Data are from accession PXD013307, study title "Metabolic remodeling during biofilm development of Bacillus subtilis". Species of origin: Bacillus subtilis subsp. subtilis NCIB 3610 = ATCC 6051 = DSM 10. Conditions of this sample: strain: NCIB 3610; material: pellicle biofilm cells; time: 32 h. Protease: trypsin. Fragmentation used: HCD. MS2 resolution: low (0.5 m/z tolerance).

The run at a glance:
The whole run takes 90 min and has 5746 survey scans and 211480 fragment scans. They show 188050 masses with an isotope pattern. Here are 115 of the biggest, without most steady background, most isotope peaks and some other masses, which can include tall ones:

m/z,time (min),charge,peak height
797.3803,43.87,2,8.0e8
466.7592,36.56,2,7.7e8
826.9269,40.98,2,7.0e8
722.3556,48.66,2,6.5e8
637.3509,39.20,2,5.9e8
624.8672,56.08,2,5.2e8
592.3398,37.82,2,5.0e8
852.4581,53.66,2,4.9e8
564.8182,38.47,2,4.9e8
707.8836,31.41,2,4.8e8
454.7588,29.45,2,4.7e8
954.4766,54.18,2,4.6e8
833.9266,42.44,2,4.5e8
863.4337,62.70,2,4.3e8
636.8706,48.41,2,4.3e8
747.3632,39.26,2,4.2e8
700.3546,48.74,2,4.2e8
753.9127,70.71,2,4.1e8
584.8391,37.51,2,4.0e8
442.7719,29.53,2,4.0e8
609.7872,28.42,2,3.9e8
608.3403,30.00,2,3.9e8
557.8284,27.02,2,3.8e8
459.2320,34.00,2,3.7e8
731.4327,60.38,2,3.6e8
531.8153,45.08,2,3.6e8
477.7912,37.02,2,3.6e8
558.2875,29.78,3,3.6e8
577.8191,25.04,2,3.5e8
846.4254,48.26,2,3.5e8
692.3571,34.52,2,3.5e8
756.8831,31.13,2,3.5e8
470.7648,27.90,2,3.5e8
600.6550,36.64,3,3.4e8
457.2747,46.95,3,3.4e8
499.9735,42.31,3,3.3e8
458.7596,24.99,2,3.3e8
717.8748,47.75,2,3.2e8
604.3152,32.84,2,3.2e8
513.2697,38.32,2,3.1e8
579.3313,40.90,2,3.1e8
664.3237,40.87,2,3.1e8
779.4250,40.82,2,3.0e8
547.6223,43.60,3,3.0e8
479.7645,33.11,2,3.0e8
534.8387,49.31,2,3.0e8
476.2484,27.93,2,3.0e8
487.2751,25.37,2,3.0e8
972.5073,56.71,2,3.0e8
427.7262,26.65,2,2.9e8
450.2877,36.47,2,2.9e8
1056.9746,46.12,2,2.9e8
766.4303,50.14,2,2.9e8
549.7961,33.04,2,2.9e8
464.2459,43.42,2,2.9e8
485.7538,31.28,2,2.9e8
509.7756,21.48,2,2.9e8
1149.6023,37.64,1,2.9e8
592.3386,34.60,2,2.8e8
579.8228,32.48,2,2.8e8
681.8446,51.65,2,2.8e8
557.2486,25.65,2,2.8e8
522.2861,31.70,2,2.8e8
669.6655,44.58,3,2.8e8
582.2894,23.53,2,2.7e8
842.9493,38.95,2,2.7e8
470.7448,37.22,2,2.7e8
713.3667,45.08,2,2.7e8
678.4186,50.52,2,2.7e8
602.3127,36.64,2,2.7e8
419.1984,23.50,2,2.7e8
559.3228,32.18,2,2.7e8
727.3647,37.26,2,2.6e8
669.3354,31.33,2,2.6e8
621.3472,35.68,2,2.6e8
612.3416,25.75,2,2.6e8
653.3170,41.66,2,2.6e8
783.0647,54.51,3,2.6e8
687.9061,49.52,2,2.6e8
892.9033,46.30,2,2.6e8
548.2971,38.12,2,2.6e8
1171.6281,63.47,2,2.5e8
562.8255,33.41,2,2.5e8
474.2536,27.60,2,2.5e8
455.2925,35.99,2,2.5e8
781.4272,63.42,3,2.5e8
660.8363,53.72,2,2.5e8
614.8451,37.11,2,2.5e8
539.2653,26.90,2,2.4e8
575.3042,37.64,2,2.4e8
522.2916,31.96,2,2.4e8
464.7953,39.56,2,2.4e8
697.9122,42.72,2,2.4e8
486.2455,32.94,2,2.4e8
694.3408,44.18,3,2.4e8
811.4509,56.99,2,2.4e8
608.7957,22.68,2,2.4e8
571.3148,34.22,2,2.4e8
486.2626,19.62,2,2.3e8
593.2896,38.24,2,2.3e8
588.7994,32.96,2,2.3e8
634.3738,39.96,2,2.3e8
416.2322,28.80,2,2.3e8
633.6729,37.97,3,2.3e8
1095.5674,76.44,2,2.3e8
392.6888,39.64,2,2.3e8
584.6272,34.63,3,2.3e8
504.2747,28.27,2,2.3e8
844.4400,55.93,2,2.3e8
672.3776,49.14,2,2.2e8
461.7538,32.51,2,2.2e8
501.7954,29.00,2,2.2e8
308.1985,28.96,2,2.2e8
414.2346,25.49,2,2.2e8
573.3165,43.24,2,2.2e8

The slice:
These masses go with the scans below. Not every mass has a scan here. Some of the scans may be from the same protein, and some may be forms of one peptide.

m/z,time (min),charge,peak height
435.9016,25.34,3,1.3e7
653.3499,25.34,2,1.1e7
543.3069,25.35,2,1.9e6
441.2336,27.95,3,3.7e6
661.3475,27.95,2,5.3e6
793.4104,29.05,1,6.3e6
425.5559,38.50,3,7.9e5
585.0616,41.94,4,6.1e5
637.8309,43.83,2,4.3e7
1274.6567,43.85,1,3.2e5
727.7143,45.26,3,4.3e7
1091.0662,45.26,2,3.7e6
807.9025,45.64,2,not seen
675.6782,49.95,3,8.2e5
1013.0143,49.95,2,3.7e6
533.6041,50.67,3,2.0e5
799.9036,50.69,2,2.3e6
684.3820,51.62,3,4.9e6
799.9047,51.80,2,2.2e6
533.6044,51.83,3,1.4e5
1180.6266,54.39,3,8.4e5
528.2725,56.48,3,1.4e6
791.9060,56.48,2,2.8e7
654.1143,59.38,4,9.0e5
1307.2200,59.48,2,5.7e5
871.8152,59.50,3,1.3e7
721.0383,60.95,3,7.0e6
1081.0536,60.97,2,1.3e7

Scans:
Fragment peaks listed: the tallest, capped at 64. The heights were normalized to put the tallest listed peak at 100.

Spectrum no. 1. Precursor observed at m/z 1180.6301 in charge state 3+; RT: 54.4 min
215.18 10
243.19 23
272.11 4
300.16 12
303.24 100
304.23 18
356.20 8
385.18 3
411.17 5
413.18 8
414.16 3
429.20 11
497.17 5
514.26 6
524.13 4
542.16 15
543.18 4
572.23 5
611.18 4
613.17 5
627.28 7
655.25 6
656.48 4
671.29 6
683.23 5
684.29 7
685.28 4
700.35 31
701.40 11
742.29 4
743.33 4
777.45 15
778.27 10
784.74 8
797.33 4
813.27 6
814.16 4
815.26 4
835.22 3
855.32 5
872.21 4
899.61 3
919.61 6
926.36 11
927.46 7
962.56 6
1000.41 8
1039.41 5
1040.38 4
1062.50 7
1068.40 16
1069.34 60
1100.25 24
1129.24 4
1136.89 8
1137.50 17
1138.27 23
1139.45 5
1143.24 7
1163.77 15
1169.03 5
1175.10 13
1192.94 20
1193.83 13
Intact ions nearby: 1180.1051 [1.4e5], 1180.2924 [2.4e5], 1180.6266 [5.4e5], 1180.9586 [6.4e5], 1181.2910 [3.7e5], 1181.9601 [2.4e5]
Peaks accounted for:
y2 303.24
y5 572.23
y6 700.35
y9 1100.25
y14^2 777.45
y16^2 899.61
y19^2 1068.40
y20^2 1137.50
b2 243.19
b3 356.20
b4 413.18
b5 542.16
b6 655.25
b8 855.32
b10 1039.41
y7-H2O 797.33
b5-H2O 524.13
a2 215.18
b9 or y8-H2O 926.36
b5 iso1 543.18
y6 iso1 701.40
b10 iso1 1040.38
Top hit: IELGEIEAALVQHPQLEDAAVIVREDQPGDKR as its M+1 isotope
Reliability: 95%
Also possible: none close

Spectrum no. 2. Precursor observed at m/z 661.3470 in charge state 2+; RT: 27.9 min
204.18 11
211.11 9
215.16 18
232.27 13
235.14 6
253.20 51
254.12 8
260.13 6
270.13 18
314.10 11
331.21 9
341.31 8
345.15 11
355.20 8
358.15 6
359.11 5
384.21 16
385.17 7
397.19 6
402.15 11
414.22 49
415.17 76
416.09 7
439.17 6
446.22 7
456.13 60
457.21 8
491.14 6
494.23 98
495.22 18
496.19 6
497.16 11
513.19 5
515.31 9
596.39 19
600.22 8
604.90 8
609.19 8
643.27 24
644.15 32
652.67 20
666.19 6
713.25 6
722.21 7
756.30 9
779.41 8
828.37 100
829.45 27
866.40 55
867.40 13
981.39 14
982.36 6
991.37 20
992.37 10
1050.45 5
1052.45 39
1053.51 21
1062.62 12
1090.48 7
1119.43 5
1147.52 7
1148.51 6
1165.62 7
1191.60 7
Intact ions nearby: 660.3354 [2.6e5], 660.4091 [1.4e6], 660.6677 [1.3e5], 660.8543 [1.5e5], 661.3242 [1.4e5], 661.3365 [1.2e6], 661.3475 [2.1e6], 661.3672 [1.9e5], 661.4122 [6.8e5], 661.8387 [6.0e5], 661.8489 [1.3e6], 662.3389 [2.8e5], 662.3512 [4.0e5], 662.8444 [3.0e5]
Peaks accounted for:
y2 232.27
y3 331.21
y4 494.23
y5 609.19
y6 722.21
y8 866.40
y9 981.39
y9^2 491.14
y10 1052.45
y11^2 604.90
b2 270.13
b3 341.31
b4 456.13
b5 513.19
b6 600.22
b7 713.25
b8 828.37
b8^2 415.17
b9 991.37
b10 1090.48
b11 1147.52
y2-NH3 215.16
y3-NH3 314.10
y11-NH3 1191.60
b2-NH3 253.20
b4-NH3 439.17
a11 1119.43
b4 iso1 457.21
b8 iso1 829.45
y8 iso1 867.40
y9 iso1 982.36
b9 iso1 992.37
y10 iso1 1053.51
Top hit: LRADGSLDYVGR
Reliability: 99%
Also possible: none close

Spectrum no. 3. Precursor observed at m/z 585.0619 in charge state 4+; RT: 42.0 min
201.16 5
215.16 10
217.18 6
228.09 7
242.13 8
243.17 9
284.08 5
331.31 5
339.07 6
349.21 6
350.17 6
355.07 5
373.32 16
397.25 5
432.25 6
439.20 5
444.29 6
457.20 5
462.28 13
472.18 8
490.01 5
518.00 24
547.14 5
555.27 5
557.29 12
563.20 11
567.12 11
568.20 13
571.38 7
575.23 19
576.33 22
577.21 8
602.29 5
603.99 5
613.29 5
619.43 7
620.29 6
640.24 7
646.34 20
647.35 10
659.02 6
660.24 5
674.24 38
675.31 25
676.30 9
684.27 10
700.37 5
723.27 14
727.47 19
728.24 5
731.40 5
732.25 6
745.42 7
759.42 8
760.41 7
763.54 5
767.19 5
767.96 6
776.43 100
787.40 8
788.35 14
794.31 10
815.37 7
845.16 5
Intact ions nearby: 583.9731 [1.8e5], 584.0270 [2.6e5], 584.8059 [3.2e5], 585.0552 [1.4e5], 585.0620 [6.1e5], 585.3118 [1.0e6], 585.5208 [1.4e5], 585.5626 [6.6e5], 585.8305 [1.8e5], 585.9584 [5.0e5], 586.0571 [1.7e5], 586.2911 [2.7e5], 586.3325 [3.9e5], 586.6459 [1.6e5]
Peaks accounted for:
y3 444.29
y6 745.42
y6^2 373.32
y10^2 619.43
y12^2 727.47
b5 575.23
b6 674.24
b7 787.40
b5-H2O 557.29
a2 242.13
a6 646.34
a7 759.42
Top hit: RLAAYVIPSEETFDTAELRR
Reliability: 99%
Also possible: none close

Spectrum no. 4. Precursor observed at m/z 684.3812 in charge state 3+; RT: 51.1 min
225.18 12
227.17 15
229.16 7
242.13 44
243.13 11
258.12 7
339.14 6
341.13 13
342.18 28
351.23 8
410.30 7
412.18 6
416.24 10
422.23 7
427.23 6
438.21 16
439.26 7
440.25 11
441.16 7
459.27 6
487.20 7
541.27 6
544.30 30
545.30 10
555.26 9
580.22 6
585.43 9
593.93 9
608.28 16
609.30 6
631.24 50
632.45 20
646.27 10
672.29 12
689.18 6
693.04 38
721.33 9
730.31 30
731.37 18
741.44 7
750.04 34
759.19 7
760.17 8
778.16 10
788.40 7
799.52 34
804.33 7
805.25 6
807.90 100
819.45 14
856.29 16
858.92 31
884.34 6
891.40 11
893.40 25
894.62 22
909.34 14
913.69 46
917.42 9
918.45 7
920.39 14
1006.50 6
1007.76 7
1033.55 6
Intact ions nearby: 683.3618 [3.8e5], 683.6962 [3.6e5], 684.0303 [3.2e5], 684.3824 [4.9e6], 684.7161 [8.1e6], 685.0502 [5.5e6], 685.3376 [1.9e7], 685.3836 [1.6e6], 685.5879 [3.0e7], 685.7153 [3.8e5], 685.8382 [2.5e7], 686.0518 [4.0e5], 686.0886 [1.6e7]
Peaks accounted for:
y4 416.24
y5 487.20
y6 544.30
y7 631.24
y8 730.31
y9 893.40
y10 1006.50
y17^2 807.90
b2 242.13
b3 339.14
b4 438.21
b8 788.40
y2-NH3 229.16
y3-H2O 341.13
y3-NH3 342.18
y16-H2O^2 750.04
b7-NH3 672.29
y6 iso1 545.30
y8 iso1 731.37
Top hit: LQPVPPGVAGELYVSGAGLAR
Reliability: 99%
Also possible: none close

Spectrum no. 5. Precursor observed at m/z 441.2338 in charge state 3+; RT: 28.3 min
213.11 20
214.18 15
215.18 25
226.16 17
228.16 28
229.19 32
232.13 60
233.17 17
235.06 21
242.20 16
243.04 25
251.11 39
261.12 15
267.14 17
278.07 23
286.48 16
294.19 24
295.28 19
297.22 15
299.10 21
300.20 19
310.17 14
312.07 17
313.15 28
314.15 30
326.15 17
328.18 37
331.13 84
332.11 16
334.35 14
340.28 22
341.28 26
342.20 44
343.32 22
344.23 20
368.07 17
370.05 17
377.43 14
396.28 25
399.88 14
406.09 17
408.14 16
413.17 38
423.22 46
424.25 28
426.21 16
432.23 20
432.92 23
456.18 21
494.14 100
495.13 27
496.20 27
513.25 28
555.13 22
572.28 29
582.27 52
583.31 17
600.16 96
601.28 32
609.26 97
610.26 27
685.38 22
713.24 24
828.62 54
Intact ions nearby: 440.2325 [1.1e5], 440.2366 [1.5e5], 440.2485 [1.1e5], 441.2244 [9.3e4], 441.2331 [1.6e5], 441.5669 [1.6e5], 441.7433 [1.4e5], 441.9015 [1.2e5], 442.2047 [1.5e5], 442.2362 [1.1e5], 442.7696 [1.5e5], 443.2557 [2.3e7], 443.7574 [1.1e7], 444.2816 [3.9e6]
Same neutral mass as scan 2, in a different charge state and at about the same time. Recurring here: that scan's b4, b5, b6, b7, y2, y3, y4 and y5.
Peaks accounted for:
y2 232.13
y3 331.13
y4 494.14
y5 609.26
b3 341.28
b4 456.18
b5 513.25
b6 600.16
b7 713.24
a2 242.20
a3 or y3-H2O 313.15
y4 iso1 495.13
b6 iso1 601.28
y5 iso1 610.26
Top hit: LRADGSLDYVGR
Reliability: 99%
Also possible: none close

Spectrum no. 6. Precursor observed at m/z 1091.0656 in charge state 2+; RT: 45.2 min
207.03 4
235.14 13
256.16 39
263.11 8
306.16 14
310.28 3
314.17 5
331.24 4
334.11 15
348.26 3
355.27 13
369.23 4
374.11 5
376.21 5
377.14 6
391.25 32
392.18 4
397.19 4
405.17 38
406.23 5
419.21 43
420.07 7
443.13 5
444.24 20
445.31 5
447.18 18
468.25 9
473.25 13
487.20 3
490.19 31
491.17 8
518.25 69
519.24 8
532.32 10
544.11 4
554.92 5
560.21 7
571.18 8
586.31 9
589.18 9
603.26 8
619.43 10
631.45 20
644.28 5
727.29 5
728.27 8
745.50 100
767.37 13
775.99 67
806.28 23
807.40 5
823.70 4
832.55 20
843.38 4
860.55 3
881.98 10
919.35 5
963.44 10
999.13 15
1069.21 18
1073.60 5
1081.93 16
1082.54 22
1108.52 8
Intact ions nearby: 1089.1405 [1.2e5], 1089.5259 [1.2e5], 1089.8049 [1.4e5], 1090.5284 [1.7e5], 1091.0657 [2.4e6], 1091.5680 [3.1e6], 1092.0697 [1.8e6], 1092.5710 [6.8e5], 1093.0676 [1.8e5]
Compared with scan 3, this peptide measures about 156.10 Da lighter. Recurring here: scan 3's y3, y6 and y10^2. Shifted by that mass: scan 3's b5 to 419.21 (b4 here), b6 to 518.25 (b5 here), b7 to 631.45 (b6 here).
Peaks accounted for:
y2 331.24
y3 444.24
y5 644.28
y6 745.50
y7 860.55
y9 1108.52
y9^2 554.92
y10^2 619.43
y13^2 775.99
y14^2 832.55
y15^2 881.98
y16^2 963.44
y17^2 999.13
b3 256.16
b4 419.21
b5 518.25
b6 631.45
b7 728.27
b10 1073.60
y2-NH3 314.17
y7-NH3 843.38
a4 391.25
prec-H2O^2 1081.93
b4 iso1 420.07
y3 iso1 445.31
b5 iso1 519.24
Top hit: LAAYVIPSEETFDTAELRR
Reliability: 99%
Also possible: none close

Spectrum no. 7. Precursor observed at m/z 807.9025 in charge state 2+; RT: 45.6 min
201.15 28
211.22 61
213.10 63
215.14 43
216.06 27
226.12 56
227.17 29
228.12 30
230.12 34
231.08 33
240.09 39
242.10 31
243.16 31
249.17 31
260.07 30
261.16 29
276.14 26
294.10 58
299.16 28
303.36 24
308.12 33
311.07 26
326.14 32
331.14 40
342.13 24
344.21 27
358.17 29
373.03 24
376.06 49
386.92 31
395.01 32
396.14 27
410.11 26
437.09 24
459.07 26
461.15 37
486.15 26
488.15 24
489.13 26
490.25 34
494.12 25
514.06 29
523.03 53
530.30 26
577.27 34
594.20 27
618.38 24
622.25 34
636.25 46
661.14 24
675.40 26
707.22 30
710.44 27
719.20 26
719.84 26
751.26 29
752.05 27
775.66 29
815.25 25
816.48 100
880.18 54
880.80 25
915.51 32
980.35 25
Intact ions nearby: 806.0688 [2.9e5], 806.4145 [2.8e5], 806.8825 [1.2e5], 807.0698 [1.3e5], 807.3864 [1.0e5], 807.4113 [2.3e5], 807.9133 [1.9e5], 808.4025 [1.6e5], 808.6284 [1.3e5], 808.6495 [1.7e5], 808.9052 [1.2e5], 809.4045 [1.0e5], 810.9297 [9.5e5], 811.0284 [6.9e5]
Peaks accounted for:
y2 294.10
y3 395.01
y4 494.12
y8 880.18
y9^2 490.25
b2 211.22
b3 326.14
b4 489.13
b5 636.25
y2-H2O 276.14
b3-H2O 308.12
a6 707.22
Top hit: LPDYM(ox)VPAAFVTM(ox)K
Reliability: 99%
Also possible: none close

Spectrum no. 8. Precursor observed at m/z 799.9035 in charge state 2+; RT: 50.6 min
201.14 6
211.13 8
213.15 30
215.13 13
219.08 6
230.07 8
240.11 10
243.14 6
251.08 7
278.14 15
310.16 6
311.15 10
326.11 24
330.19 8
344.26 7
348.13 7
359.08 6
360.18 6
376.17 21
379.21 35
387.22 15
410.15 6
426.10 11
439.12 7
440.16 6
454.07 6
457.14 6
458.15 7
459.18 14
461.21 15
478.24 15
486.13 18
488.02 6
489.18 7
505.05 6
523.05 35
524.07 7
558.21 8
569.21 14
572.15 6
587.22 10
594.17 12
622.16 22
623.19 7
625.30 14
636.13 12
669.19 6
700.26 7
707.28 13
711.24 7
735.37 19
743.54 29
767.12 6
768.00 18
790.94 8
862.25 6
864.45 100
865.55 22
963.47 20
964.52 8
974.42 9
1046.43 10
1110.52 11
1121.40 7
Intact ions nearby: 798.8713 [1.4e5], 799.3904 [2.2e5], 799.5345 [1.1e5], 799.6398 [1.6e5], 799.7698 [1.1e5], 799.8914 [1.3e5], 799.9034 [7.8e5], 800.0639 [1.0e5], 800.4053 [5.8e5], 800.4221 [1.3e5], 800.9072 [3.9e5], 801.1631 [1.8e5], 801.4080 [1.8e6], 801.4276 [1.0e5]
Against scan 7, this peptide measures about 16.00 Da lighter. The peaks in common include scan 7's b2, b3, b4 and b5. Moved by the same mass: scan 7's y2 to 278.14, y3 to 379.21, y4 to 478.24, y8 to 864.45.
Peaks accounted for:
y2 278.14
y3 379.21
y4 478.24
y5 625.30
y8 864.45
y9 963.47
y10 1110.52
y13^2 743.54
b2 211.13
b3 326.11
b4 489.18
b5 636.13
b6 735.37
b9 974.42
b10 1121.40
a6 707.28
a4 or y4-NH3 461.21
prec-H2O^2 790.94
y8 iso1 865.55
y9 iso1 964.52
Top hit: LPDYM(ox)VPAAFVTMK
Reliability: 99%
Also possible: none close

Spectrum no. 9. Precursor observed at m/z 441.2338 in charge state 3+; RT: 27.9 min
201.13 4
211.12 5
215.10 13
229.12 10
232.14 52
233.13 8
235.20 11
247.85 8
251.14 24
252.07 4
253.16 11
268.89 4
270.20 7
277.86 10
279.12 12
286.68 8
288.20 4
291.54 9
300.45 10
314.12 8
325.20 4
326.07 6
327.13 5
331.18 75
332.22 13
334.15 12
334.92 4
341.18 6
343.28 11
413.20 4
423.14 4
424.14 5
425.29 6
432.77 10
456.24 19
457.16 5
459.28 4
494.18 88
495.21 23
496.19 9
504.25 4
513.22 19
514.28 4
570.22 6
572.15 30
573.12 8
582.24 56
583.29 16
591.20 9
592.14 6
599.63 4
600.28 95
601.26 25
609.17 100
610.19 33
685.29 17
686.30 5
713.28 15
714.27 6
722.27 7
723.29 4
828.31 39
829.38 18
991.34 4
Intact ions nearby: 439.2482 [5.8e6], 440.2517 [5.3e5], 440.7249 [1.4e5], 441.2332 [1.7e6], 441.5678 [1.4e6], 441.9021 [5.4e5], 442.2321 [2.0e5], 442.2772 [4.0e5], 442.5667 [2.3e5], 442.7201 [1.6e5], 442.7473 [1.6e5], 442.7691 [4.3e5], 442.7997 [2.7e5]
Same precursor as scan 5 and at about the same time. Recurring here: scan 5's b4, b5, b6, b7, y2, y3, y4 and y5.
Peaks accounted for:
y2 232.14
y3 331.18
y4 494.18
y5 609.17
y6 722.27
b2 270.20
b3 341.18
b4 456.24
b4^2 229.12
b5 513.22
b6 600.28
b6^2 300.45
b7 713.28
b8 828.31
b9 991.34
y2-NH3 215.10
y3-NH3 314.12
y5-H2O 591.20
b2-NH3 253.16
b6-H2O 582.24
b4 iso1 457.16
b5 iso1 514.28
b6-H2O iso1 583.29
b6 iso1 601.26
y5 iso1 610.19
b7 iso1 714.27
y6 iso1 723.29
b8 iso1 829.38
Top hit: LRADGSLDYVGR
Reliability: 99%
Also possible: none close

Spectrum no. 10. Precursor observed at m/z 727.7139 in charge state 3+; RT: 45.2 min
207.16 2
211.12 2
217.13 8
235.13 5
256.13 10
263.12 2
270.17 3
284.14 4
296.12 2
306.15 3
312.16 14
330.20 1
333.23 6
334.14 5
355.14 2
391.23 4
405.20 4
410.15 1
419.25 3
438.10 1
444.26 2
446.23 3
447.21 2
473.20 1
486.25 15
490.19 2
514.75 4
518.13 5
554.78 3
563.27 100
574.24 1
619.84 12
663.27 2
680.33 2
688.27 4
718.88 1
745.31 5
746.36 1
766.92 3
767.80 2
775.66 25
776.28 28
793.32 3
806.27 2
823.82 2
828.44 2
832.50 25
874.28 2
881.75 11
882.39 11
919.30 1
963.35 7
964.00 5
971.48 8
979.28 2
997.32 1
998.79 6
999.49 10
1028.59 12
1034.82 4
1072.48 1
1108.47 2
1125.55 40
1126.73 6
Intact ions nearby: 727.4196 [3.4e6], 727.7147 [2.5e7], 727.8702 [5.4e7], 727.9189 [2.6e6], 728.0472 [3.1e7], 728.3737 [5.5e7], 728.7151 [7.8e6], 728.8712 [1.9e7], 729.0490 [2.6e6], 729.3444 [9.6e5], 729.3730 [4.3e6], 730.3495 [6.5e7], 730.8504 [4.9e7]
Same neutral mass as scan 6, at another charge and at about the same time. Recurring here: that scan's y6, y9, y9^2, y13^2, y14^2, y15^2, y16^2 and y17^2.
Peaks accounted for:
y6 745.31
y9 1108.47
y9^2 554.78
y13^2 776.28
y14^2 832.50
y15^2 882.39
y16^2 963.35
y17^2 999.49
b3 256.13
b4 419.25
b5 518.13
y6 iso1 746.36
Top hit: LAAYVIPSEETFDTAELRR
Reliability: 99%
Also possible: none close

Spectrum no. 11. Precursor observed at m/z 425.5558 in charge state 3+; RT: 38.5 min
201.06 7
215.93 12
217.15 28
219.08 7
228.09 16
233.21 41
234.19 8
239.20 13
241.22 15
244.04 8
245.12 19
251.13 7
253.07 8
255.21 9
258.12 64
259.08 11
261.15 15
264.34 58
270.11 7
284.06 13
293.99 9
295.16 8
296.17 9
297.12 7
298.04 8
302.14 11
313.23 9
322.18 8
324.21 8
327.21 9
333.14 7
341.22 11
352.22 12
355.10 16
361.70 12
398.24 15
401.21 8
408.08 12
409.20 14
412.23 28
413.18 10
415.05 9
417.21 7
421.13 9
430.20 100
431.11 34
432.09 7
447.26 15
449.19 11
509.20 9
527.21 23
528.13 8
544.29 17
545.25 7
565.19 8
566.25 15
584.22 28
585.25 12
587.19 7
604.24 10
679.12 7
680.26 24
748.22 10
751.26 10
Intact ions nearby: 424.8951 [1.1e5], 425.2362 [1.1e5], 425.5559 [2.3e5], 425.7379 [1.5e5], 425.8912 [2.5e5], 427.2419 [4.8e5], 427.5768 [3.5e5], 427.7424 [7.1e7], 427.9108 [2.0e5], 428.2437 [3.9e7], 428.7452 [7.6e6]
Peaks accounted for:
y3 333.14
y4 430.20
y5 527.21
y5^2 264.34
y6 584.22
b2 261.15
b4 447.26
b5 544.29
y2-H2O 258.12
y4-H2O 412.23
a2 233.21
y4 iso1 431.11
y5 iso1 528.13
b5 iso1 545.25
y6 iso1 585.25
Top hit: FIADPFGPPGTR
Reliability: 99%
Also possible: none close

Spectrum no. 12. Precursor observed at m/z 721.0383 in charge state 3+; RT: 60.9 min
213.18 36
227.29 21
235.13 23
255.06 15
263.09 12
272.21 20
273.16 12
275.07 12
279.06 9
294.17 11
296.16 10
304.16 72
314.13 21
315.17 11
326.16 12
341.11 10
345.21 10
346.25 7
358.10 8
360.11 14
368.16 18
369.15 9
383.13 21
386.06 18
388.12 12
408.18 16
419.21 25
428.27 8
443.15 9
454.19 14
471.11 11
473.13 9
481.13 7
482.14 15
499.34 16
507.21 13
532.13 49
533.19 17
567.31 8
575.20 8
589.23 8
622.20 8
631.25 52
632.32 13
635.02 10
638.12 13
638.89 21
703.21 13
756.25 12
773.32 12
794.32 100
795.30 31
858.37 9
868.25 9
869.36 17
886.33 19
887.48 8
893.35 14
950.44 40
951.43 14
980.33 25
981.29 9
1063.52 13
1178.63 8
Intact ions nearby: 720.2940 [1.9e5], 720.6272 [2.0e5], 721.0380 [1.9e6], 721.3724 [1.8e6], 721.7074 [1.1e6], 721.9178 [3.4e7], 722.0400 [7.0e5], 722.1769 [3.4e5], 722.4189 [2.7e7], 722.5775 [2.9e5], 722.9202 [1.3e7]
Peaks accounted for:
y2 304.16
y3 419.21
y4 532.13
y5 631.25
y6 794.32
y7 893.35
y8 950.44
y9 1063.52
y10 1178.63
y11^2 638.12
b4 386.06
b5 499.34
b8 773.32
b9 886.33
b13^2 635.02
b3-H2O 255.06
b4-H2O 368.16
b5-H2O 481.13
b5-NH3 482.14
b8-NH3 756.25
b9-NH3 869.36
y4 iso1 533.19
y5 iso1 632.32
y6 iso1 795.30
b9 iso1 887.48
y8 iso1 951.43
Top hit: ANSLIGC(cam)GIPDLGVYVLDER
Reliability: 99%
Also possible: none close

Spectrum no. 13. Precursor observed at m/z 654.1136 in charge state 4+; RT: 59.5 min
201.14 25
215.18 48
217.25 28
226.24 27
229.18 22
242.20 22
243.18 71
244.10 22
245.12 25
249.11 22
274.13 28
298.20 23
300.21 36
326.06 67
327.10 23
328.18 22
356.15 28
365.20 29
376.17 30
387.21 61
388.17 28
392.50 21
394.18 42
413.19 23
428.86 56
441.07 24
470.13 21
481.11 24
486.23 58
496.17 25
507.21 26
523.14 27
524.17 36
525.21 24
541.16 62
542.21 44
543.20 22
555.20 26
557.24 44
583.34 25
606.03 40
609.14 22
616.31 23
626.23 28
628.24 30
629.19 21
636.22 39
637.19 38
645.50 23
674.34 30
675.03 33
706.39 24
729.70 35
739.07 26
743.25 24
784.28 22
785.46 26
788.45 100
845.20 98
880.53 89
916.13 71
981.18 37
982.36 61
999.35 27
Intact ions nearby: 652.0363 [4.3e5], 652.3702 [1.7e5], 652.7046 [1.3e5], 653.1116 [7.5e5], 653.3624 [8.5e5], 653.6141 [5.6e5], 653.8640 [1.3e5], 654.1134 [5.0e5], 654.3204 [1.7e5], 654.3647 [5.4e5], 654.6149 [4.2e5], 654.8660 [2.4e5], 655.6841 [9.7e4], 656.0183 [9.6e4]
Peaks accounted for:
y2 274.13
y3 387.21
y4 486.23
y5 557.24
y6 628.24
y7 743.25
y12^2 674.34
b2 243.18
b3 356.15
b4 413.19
b7 784.28
b5-H2O 524.17
Top hit: IELGEIEAALVQHPQLEDAAVIVR
Reliability: 99%
Also possible: none close

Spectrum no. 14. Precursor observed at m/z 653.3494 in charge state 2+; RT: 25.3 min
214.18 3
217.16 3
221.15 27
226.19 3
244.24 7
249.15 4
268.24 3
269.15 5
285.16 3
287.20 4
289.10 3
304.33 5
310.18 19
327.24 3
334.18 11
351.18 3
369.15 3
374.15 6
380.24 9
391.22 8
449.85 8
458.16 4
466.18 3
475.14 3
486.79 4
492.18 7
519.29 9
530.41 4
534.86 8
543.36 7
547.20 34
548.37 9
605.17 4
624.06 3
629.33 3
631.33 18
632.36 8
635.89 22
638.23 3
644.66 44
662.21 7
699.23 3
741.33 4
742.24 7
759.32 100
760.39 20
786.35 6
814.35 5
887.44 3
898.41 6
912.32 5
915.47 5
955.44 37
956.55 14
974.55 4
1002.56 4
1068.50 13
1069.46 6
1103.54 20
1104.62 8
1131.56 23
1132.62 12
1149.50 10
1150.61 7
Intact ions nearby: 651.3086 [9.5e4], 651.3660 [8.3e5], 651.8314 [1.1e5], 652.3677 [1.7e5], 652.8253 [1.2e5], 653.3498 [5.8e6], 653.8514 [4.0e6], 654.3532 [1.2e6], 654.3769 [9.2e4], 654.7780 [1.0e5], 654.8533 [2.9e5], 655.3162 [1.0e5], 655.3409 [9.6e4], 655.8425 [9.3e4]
Peaks accounted for:
y2 304.33
y4 492.18
y5 605.17
y6 662.21
y7 759.32
y7^2 380.24
y9^2 486.79
y10^2 543.36
b2 221.15
b3 334.18
b5 547.20
b8 814.35
b10 1002.56
b11 1131.56
y2-NH3 287.20
y4-NH3 475.14
y7-H2O 741.33
y9-NH3 955.44
y10-NH3 1068.50
b5-NH3 530.41
a5 519.29
a10 974.55
a11 1103.54
prec-H2O^2 644.66
b5 iso1 548.37
y7 iso1 760.39
y9-NH3 iso1 956.55
y10-NH3 iso1 1069.46
b11 iso1 1132.62
Top hit: GYLGRPGLTSER
Reliability: 99%
Also possible: none close

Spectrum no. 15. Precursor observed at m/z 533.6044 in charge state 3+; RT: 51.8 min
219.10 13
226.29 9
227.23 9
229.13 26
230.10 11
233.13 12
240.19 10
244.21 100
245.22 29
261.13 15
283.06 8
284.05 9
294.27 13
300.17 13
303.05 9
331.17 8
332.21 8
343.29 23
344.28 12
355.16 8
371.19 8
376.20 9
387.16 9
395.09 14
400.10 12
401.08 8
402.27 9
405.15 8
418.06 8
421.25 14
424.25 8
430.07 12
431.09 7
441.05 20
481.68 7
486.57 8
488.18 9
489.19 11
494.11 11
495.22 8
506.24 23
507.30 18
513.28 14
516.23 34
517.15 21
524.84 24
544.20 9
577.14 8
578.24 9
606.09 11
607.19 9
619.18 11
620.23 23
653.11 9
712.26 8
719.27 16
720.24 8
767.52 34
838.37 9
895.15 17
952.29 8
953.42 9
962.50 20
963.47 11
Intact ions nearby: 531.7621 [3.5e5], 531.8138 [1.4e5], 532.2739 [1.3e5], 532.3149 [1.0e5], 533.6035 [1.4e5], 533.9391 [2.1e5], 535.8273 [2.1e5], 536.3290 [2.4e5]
Compared with scan 7, this peptide measures about 16.00 Da lighter. Shared peaks include that scan's b4, y2, y3 and y4. Shifted by that mass: that scan's b5 to 620.23.
Peaks accounted for:
y2 294.27
y3 395.09
y4 494.11
y6 712.26
y8^2 441.05
b4 489.19
b5 620.23
b6 719.27
b6 iso1 720.24
Top hit: LPDYMVPAAFVTM(ox)K
Reliability: 90%
Also possible: none close

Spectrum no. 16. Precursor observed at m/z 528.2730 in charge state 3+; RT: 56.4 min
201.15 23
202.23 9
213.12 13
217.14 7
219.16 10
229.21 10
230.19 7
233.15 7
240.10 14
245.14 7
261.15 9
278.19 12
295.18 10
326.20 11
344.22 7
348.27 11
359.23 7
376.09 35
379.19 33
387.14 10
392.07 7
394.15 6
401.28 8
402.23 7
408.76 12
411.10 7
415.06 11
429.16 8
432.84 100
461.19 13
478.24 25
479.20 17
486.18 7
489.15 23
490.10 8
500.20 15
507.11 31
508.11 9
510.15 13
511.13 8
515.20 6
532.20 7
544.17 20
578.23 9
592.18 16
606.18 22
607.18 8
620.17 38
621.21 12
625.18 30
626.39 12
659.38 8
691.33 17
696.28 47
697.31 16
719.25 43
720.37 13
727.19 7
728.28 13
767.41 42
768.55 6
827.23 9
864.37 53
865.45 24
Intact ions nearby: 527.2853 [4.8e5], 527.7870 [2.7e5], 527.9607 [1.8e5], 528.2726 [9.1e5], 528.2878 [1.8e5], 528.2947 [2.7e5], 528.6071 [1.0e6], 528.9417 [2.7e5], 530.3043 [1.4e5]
Against scan 15, the neutral mass is about 15.99 Da lighter. Shared peaks include scan 15's b4, b5 and b6. Shifted by that mass, divided by the ion's charge: scan 15's y2 to 278.19, y3 to 379.19, y4 to 478.24, y6 to 696.28, y8^2 to 432.84.
Peaks accounted for:
y2 278.19
y3 379.19
y4 478.24
y5 625.18
y6 696.28
y7 767.41
y8 864.37
y8^2 432.84
b3 326.20
b4 489.15
b5 620.17
b6 719.25
b7^2 408.76
b10-H2O^2 544.17
a5 592.18
y4-NH3 or a4 461.19
b4 iso1 490.10
b5 iso1 621.21
y6 iso1 697.31
b6 iso1 720.37
y7 iso1 768.55
y8 iso1 865.45
Top hit: LPDYMVPAAFVTMK
Reliability: 99%
Also possible: none close

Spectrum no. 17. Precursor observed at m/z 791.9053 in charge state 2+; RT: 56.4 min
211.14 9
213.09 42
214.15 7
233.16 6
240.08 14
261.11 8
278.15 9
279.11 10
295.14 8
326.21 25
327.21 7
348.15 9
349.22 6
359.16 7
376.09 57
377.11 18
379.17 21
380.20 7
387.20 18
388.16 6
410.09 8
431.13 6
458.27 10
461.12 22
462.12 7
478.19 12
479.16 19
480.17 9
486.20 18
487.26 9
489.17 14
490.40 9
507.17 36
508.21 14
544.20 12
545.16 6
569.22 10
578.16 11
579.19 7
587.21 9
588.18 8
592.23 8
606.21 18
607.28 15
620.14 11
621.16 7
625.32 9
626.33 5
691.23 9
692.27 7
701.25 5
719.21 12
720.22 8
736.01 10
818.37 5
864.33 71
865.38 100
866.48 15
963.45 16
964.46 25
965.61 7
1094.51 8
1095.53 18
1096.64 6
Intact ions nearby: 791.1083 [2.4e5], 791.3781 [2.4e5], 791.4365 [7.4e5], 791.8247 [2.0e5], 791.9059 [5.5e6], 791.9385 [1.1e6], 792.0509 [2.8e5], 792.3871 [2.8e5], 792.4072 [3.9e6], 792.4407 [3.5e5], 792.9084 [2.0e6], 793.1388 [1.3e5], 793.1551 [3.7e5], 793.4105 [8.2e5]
Same neutral mass as scan 16, at another charge and at about the same time. The peaks in common include that scan's b4, b5, b6, y2, y3, y4, y5 and y8.
Peaks accounted for:
y2 278.15
y3 379.17
y4 478.19
y5 625.32
y8 864.33
y9 963.45
y10 1094.51
b2 211.14
b3 326.21
b4 489.17
b5 620.14
b6 719.21
y2-NH3 261.11
b6-H2O 701.25
a5 592.23
a6 691.23
a4 or y4-NH3 461.12
y3 iso1 380.20
Top hit: LPDYMVPAAFVTMK
Reliability: 99%
Also possible: none close

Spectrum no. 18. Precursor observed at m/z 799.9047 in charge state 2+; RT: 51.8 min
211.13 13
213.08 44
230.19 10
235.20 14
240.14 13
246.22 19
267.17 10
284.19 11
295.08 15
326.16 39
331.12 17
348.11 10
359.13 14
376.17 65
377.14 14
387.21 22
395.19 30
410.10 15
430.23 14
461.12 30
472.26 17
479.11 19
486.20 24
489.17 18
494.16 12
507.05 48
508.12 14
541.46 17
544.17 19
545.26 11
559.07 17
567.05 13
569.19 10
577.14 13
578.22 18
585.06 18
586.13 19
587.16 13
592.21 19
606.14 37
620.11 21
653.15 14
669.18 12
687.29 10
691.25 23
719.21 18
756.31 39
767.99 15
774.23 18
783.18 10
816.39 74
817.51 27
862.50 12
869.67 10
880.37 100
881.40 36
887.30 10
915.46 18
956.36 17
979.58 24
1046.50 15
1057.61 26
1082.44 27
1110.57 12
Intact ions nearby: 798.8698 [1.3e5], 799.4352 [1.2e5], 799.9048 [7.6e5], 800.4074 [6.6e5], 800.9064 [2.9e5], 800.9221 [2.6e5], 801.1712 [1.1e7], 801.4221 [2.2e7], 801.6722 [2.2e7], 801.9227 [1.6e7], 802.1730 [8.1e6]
The same precursor as scan 8. A modification may sit on another residue here, which would move the fragments between the two sites. Shared peaks include that scan's b2, b3, b4 and y10.
Peaks accounted for:
y3 395.19
y4 494.16
y8 880.37
y9 979.58
y10 1110.57
b2 211.13
b3 326.16
b4 489.17
b5 620.11
b6 719.21
b7 816.39
b8 887.30
a5 592.21
a6 691.25
b7 iso1 817.51
y8 iso1 881.40
Top hit: LPDYMVPAAFVTM(ox)K
Reliability: 99%
Also possible: none close

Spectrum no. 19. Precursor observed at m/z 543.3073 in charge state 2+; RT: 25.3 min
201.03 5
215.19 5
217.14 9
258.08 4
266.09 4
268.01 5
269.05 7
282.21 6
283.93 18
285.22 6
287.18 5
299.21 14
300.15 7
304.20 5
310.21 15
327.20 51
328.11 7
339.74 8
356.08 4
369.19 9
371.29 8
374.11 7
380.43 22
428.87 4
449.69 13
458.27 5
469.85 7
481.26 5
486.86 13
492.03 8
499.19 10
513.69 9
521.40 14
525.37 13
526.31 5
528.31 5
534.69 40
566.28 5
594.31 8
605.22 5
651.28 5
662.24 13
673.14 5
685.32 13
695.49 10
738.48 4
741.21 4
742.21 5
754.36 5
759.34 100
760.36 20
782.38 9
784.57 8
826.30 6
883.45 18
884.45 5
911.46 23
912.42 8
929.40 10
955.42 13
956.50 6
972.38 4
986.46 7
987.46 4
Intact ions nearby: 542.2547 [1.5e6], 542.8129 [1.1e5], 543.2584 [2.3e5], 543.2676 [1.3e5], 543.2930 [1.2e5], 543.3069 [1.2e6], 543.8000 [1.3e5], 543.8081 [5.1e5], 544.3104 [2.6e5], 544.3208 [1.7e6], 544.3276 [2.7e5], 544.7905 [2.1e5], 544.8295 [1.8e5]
Against scan 14, this peptide measures about 220.08 Da lighter. The two peak together, so the shorter may have broken off the longer in the ion source. Recurring here: scan 14's y2, y5, y6, y7, y7^2 and y9^2. Shifted by that mass: scan 14's b5 to 327.20 (b3 here), b8 to 594.31 (b6 here), b10 to 782.38 (b8 here), b11 to 911.46 (b9 here).
Peaks accounted for:
y2 304.20
y5 605.22
y6 662.24
y7 759.34
y7^2 380.43
y8^2 458.27
y9^2 486.86
b3 327.20
b5 481.26
b6 594.31
b7 695.49
b8 782.38
b9 911.46
y2-NH3 287.18
y3-NH3 374.11
y7-H2O^2 371.29
y9-NH3 955.42
b3-NH3 310.21
a3 299.21
a9 883.45
prec-H2O^2 534.69
y7 iso1 760.36
b9 iso1 912.42
y9-NH3 iso1 956.50
Top hit: LGRPGLTSER
Reliability: 99%
Also possible: none close

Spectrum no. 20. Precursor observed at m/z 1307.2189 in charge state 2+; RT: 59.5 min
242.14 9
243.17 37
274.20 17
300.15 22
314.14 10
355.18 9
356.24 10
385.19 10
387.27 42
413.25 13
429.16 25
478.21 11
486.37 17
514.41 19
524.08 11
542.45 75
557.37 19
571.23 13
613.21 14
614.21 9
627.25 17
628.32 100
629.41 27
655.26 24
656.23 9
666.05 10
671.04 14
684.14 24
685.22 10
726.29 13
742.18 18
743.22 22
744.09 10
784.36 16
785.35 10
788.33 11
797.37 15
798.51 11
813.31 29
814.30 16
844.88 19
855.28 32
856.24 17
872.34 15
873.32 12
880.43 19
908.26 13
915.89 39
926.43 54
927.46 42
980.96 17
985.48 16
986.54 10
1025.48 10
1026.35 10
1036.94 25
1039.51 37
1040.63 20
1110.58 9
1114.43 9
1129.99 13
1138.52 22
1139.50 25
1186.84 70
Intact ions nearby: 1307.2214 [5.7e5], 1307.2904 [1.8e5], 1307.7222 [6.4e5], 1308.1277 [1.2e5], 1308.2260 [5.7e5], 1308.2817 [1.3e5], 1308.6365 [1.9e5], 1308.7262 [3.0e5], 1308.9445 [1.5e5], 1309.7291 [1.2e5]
The same neutral mass as scan 13, in a different charge state and at about the same time. Recurring here: that scan's b4, b7, y2, y3, y4, y5, y6 and y7.
Peaks accounted for:
y2 274.20
y3 387.27
y4 486.37
y5 557.37
y6 628.32
y7 743.22
y8 872.34
y9 985.48
y17^2 915.89
b2 243.17
b3 356.24
b4 413.25
b5 542.45
b6 655.26
b7 784.36
b8 855.28
b9 926.43
b10 1039.51
b11 1138.52
y7-NH3 726.29
b5-H2O 524.08
a4 385.19
a6 627.25
a11 1110.58
y6 iso1 629.41
b6 iso1 656.23
y7 iso1 744.09
b7 iso1 785.35
b8 iso1 856.24
y9 iso1 986.54
b10 iso1 1040.63
Top hit: IELGEIEAALVQHPQLEDAAVIVR
Reliability: 99%
Also possible: none close

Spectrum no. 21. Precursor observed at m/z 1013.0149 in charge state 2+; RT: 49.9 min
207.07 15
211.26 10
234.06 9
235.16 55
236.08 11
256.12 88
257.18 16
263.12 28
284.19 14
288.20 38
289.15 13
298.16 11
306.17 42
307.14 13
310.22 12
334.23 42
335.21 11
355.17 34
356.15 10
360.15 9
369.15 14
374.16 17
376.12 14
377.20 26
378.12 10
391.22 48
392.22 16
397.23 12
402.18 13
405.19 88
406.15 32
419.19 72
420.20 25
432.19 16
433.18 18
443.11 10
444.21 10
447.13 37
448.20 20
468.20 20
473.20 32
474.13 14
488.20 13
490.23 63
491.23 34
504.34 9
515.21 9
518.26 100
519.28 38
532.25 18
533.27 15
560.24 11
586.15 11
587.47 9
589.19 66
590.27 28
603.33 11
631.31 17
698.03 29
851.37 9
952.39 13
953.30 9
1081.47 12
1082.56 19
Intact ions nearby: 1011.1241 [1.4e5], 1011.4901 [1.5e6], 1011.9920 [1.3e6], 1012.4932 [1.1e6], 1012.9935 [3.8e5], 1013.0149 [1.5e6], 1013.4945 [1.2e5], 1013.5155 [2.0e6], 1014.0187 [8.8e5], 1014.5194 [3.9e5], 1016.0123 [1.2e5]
Against scan 6, this peptide measures about 156.10 Da lighter. Shared peaks include scan 6's b3, b4, b5 and b6. Shifted by that mass, divided by the ion's charge: scan 6's y3 to 288.20 (y2 here), y5 to 488.20 (y4 here), y6 to 589.19 (y5 here), y9 to 952.39 (y8 here), y13^2 to 698.03 (y12^2 here).
Peaks accounted for:
y2 288.20
y4 488.20
y5 589.19
y7 851.37
y8 952.39
y9 1081.47
y12^2 698.03
b3 256.12
b4 419.19
b5 518.26
b6 631.31
a4 391.22
a5 490.23
a6 603.33
b4 iso1 420.20
b5 iso1 519.28
y5 iso1 590.27
y8 iso1 953.30
Top hit: LAAYVIPSEETFDTAELR
Reliability: 99%
Also possible: none close

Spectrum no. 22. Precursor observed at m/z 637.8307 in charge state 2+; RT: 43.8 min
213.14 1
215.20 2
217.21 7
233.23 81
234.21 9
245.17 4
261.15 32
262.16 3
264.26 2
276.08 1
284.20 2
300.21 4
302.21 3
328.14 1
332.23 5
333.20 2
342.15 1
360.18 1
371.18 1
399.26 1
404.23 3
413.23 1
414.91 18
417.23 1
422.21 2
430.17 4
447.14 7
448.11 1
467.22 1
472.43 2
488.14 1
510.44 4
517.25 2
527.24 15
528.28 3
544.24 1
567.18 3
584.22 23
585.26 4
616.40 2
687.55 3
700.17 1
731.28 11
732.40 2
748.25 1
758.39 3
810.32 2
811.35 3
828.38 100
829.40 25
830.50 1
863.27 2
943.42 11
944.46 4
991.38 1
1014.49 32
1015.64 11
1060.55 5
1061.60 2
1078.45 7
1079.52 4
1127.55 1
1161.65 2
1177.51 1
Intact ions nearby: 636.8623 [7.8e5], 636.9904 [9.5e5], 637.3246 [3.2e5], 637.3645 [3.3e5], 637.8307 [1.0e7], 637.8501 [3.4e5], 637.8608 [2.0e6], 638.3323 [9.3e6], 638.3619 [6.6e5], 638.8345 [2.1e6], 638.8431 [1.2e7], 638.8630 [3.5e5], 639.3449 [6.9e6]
The same neutral mass as scan 11, at another charge, but 5 min later. Shared peaks include scan 11's b2, b4, y4, y5 and y6.
Peaks accounted for:
y2 276.08
y4 430.17
y5 527.24
y6 584.22
y7 731.28
y8 828.38
y8^2 414.91
y9 943.42
y9^2 472.43
y10 1014.49
b2 261.15
b3 332.23
b4 447.14
y6-NH3 567.18
y8-NH3 811.35
a2 233.23
b4 iso1 448.11
y5 iso1 528.28
y6 iso1 585.26
y7 iso1 732.40
y8 iso1 829.40
y9 iso1 944.46
y10 iso1 1015.64
Top hit: FIADPFGPPGTR
Reliability: 99%
Also possible: none close

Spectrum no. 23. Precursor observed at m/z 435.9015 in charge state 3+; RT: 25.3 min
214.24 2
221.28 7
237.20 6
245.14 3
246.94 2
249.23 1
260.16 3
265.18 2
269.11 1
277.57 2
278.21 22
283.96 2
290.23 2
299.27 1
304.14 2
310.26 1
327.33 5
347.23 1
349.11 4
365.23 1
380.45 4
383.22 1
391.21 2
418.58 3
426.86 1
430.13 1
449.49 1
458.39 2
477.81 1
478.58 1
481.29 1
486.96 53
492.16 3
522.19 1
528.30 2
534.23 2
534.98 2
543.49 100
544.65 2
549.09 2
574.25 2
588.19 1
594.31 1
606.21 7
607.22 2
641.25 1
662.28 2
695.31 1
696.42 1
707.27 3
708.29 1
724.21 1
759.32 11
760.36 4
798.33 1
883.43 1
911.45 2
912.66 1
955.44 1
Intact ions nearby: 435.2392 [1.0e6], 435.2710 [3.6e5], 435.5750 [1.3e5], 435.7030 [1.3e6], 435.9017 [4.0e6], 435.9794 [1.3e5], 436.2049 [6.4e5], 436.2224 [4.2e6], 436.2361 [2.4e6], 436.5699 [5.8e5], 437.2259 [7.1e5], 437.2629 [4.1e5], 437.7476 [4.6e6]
The same neutral mass as scan 14, at another charge and at about the same time. The peaks in common include that scan's b2, y4, y7, y7^2, y9^2 and y10^2.
Peaks accounted for:
y4 492.16
y7 759.32
y7^2 380.45
y9^2 486.96
y10^2 543.49
b2 221.28
y7 iso1 760.36
Top hit: GYLGRPGLTSER
Reliability: 99%
Also possible: none close

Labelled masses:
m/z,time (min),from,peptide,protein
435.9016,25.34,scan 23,GYLGRPGLTSER,dhbF
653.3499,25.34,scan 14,GYLGRPGLTSER,dhbF
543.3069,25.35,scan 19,LGRPGLTSER,dhbF
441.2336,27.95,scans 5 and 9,LRADGSLDYVGR,dhbF
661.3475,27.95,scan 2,LRADGSLDYVGR,dhbF
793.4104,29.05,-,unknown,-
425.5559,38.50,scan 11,FIADPFGPPGTR,dhbF
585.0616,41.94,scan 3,RLAAYVIPSEETFDTAELRR,dhbF
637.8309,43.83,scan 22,FIADPFGPPGTR,dhbF
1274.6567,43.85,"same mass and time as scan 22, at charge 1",FIADPFGPPGTR,dhbF
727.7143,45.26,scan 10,LAAYVIPSEETFDTAELRR,dhbF
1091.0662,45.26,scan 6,LAAYVIPSEETFDTAELRR,dhbF
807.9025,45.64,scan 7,LPDYM(ox)VPAAFVTM(ox)K,dhbF
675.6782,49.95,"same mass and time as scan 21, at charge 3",LAAYVIPSEETFDTAELR,dhbF
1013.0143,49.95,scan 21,LAAYVIPSEETFDTAELR,dhbF
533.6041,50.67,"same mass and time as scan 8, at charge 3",LPDYM(ox)VPAAFVTMK,dhbF
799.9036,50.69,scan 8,LPDYM(ox)VPAAFVTMK,dhbF
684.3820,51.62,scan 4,LQPVPPGVAGELYVSGAGLAR,dhbF
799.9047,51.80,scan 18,LPDYMVPAAFVTM(ox)K,dhbF
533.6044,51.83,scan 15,LPDYMVPAAFVTM(ox)K,dhbF
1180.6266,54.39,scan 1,IELGEIEAALVQHPQLEDAAVIVREDQPGDKR as its M+1 isotope,dhbF
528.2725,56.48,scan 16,LPDYMVPAAFVTMK,dhbF
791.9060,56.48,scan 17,LPDYMVPAAFVTMK,dhbF
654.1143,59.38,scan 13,IELGEIEAALVQHPQLEDAAVIVR,dhbF
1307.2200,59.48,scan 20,IELGEIEAALVQHPQLEDAAVIVR,dhbF
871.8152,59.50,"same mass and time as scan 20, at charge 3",IELGEIEAALVQHPQLEDAAVIVR,dhbF
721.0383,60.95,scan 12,ANSLIGC(cam)GIPDLGVYVLDER,dhbF
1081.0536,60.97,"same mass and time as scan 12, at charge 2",ANSLIGC(cam)GIPDLGVYVLDER,dhbF

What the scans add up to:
- Scans 1, 2, 3, 4, 5, 6, 7, 8, 9, 10, 11, 12, 13, 14, 15, 16, 17, 18, 19, 20, 21, 22 and 23: 12 peptides of Dimodular nonribosomal peptide synthase (dhbF, P45745). These scans cover residues 1842-1906, 1916-1927, 1939-1989 and 1995-2008 of its 2378 residues.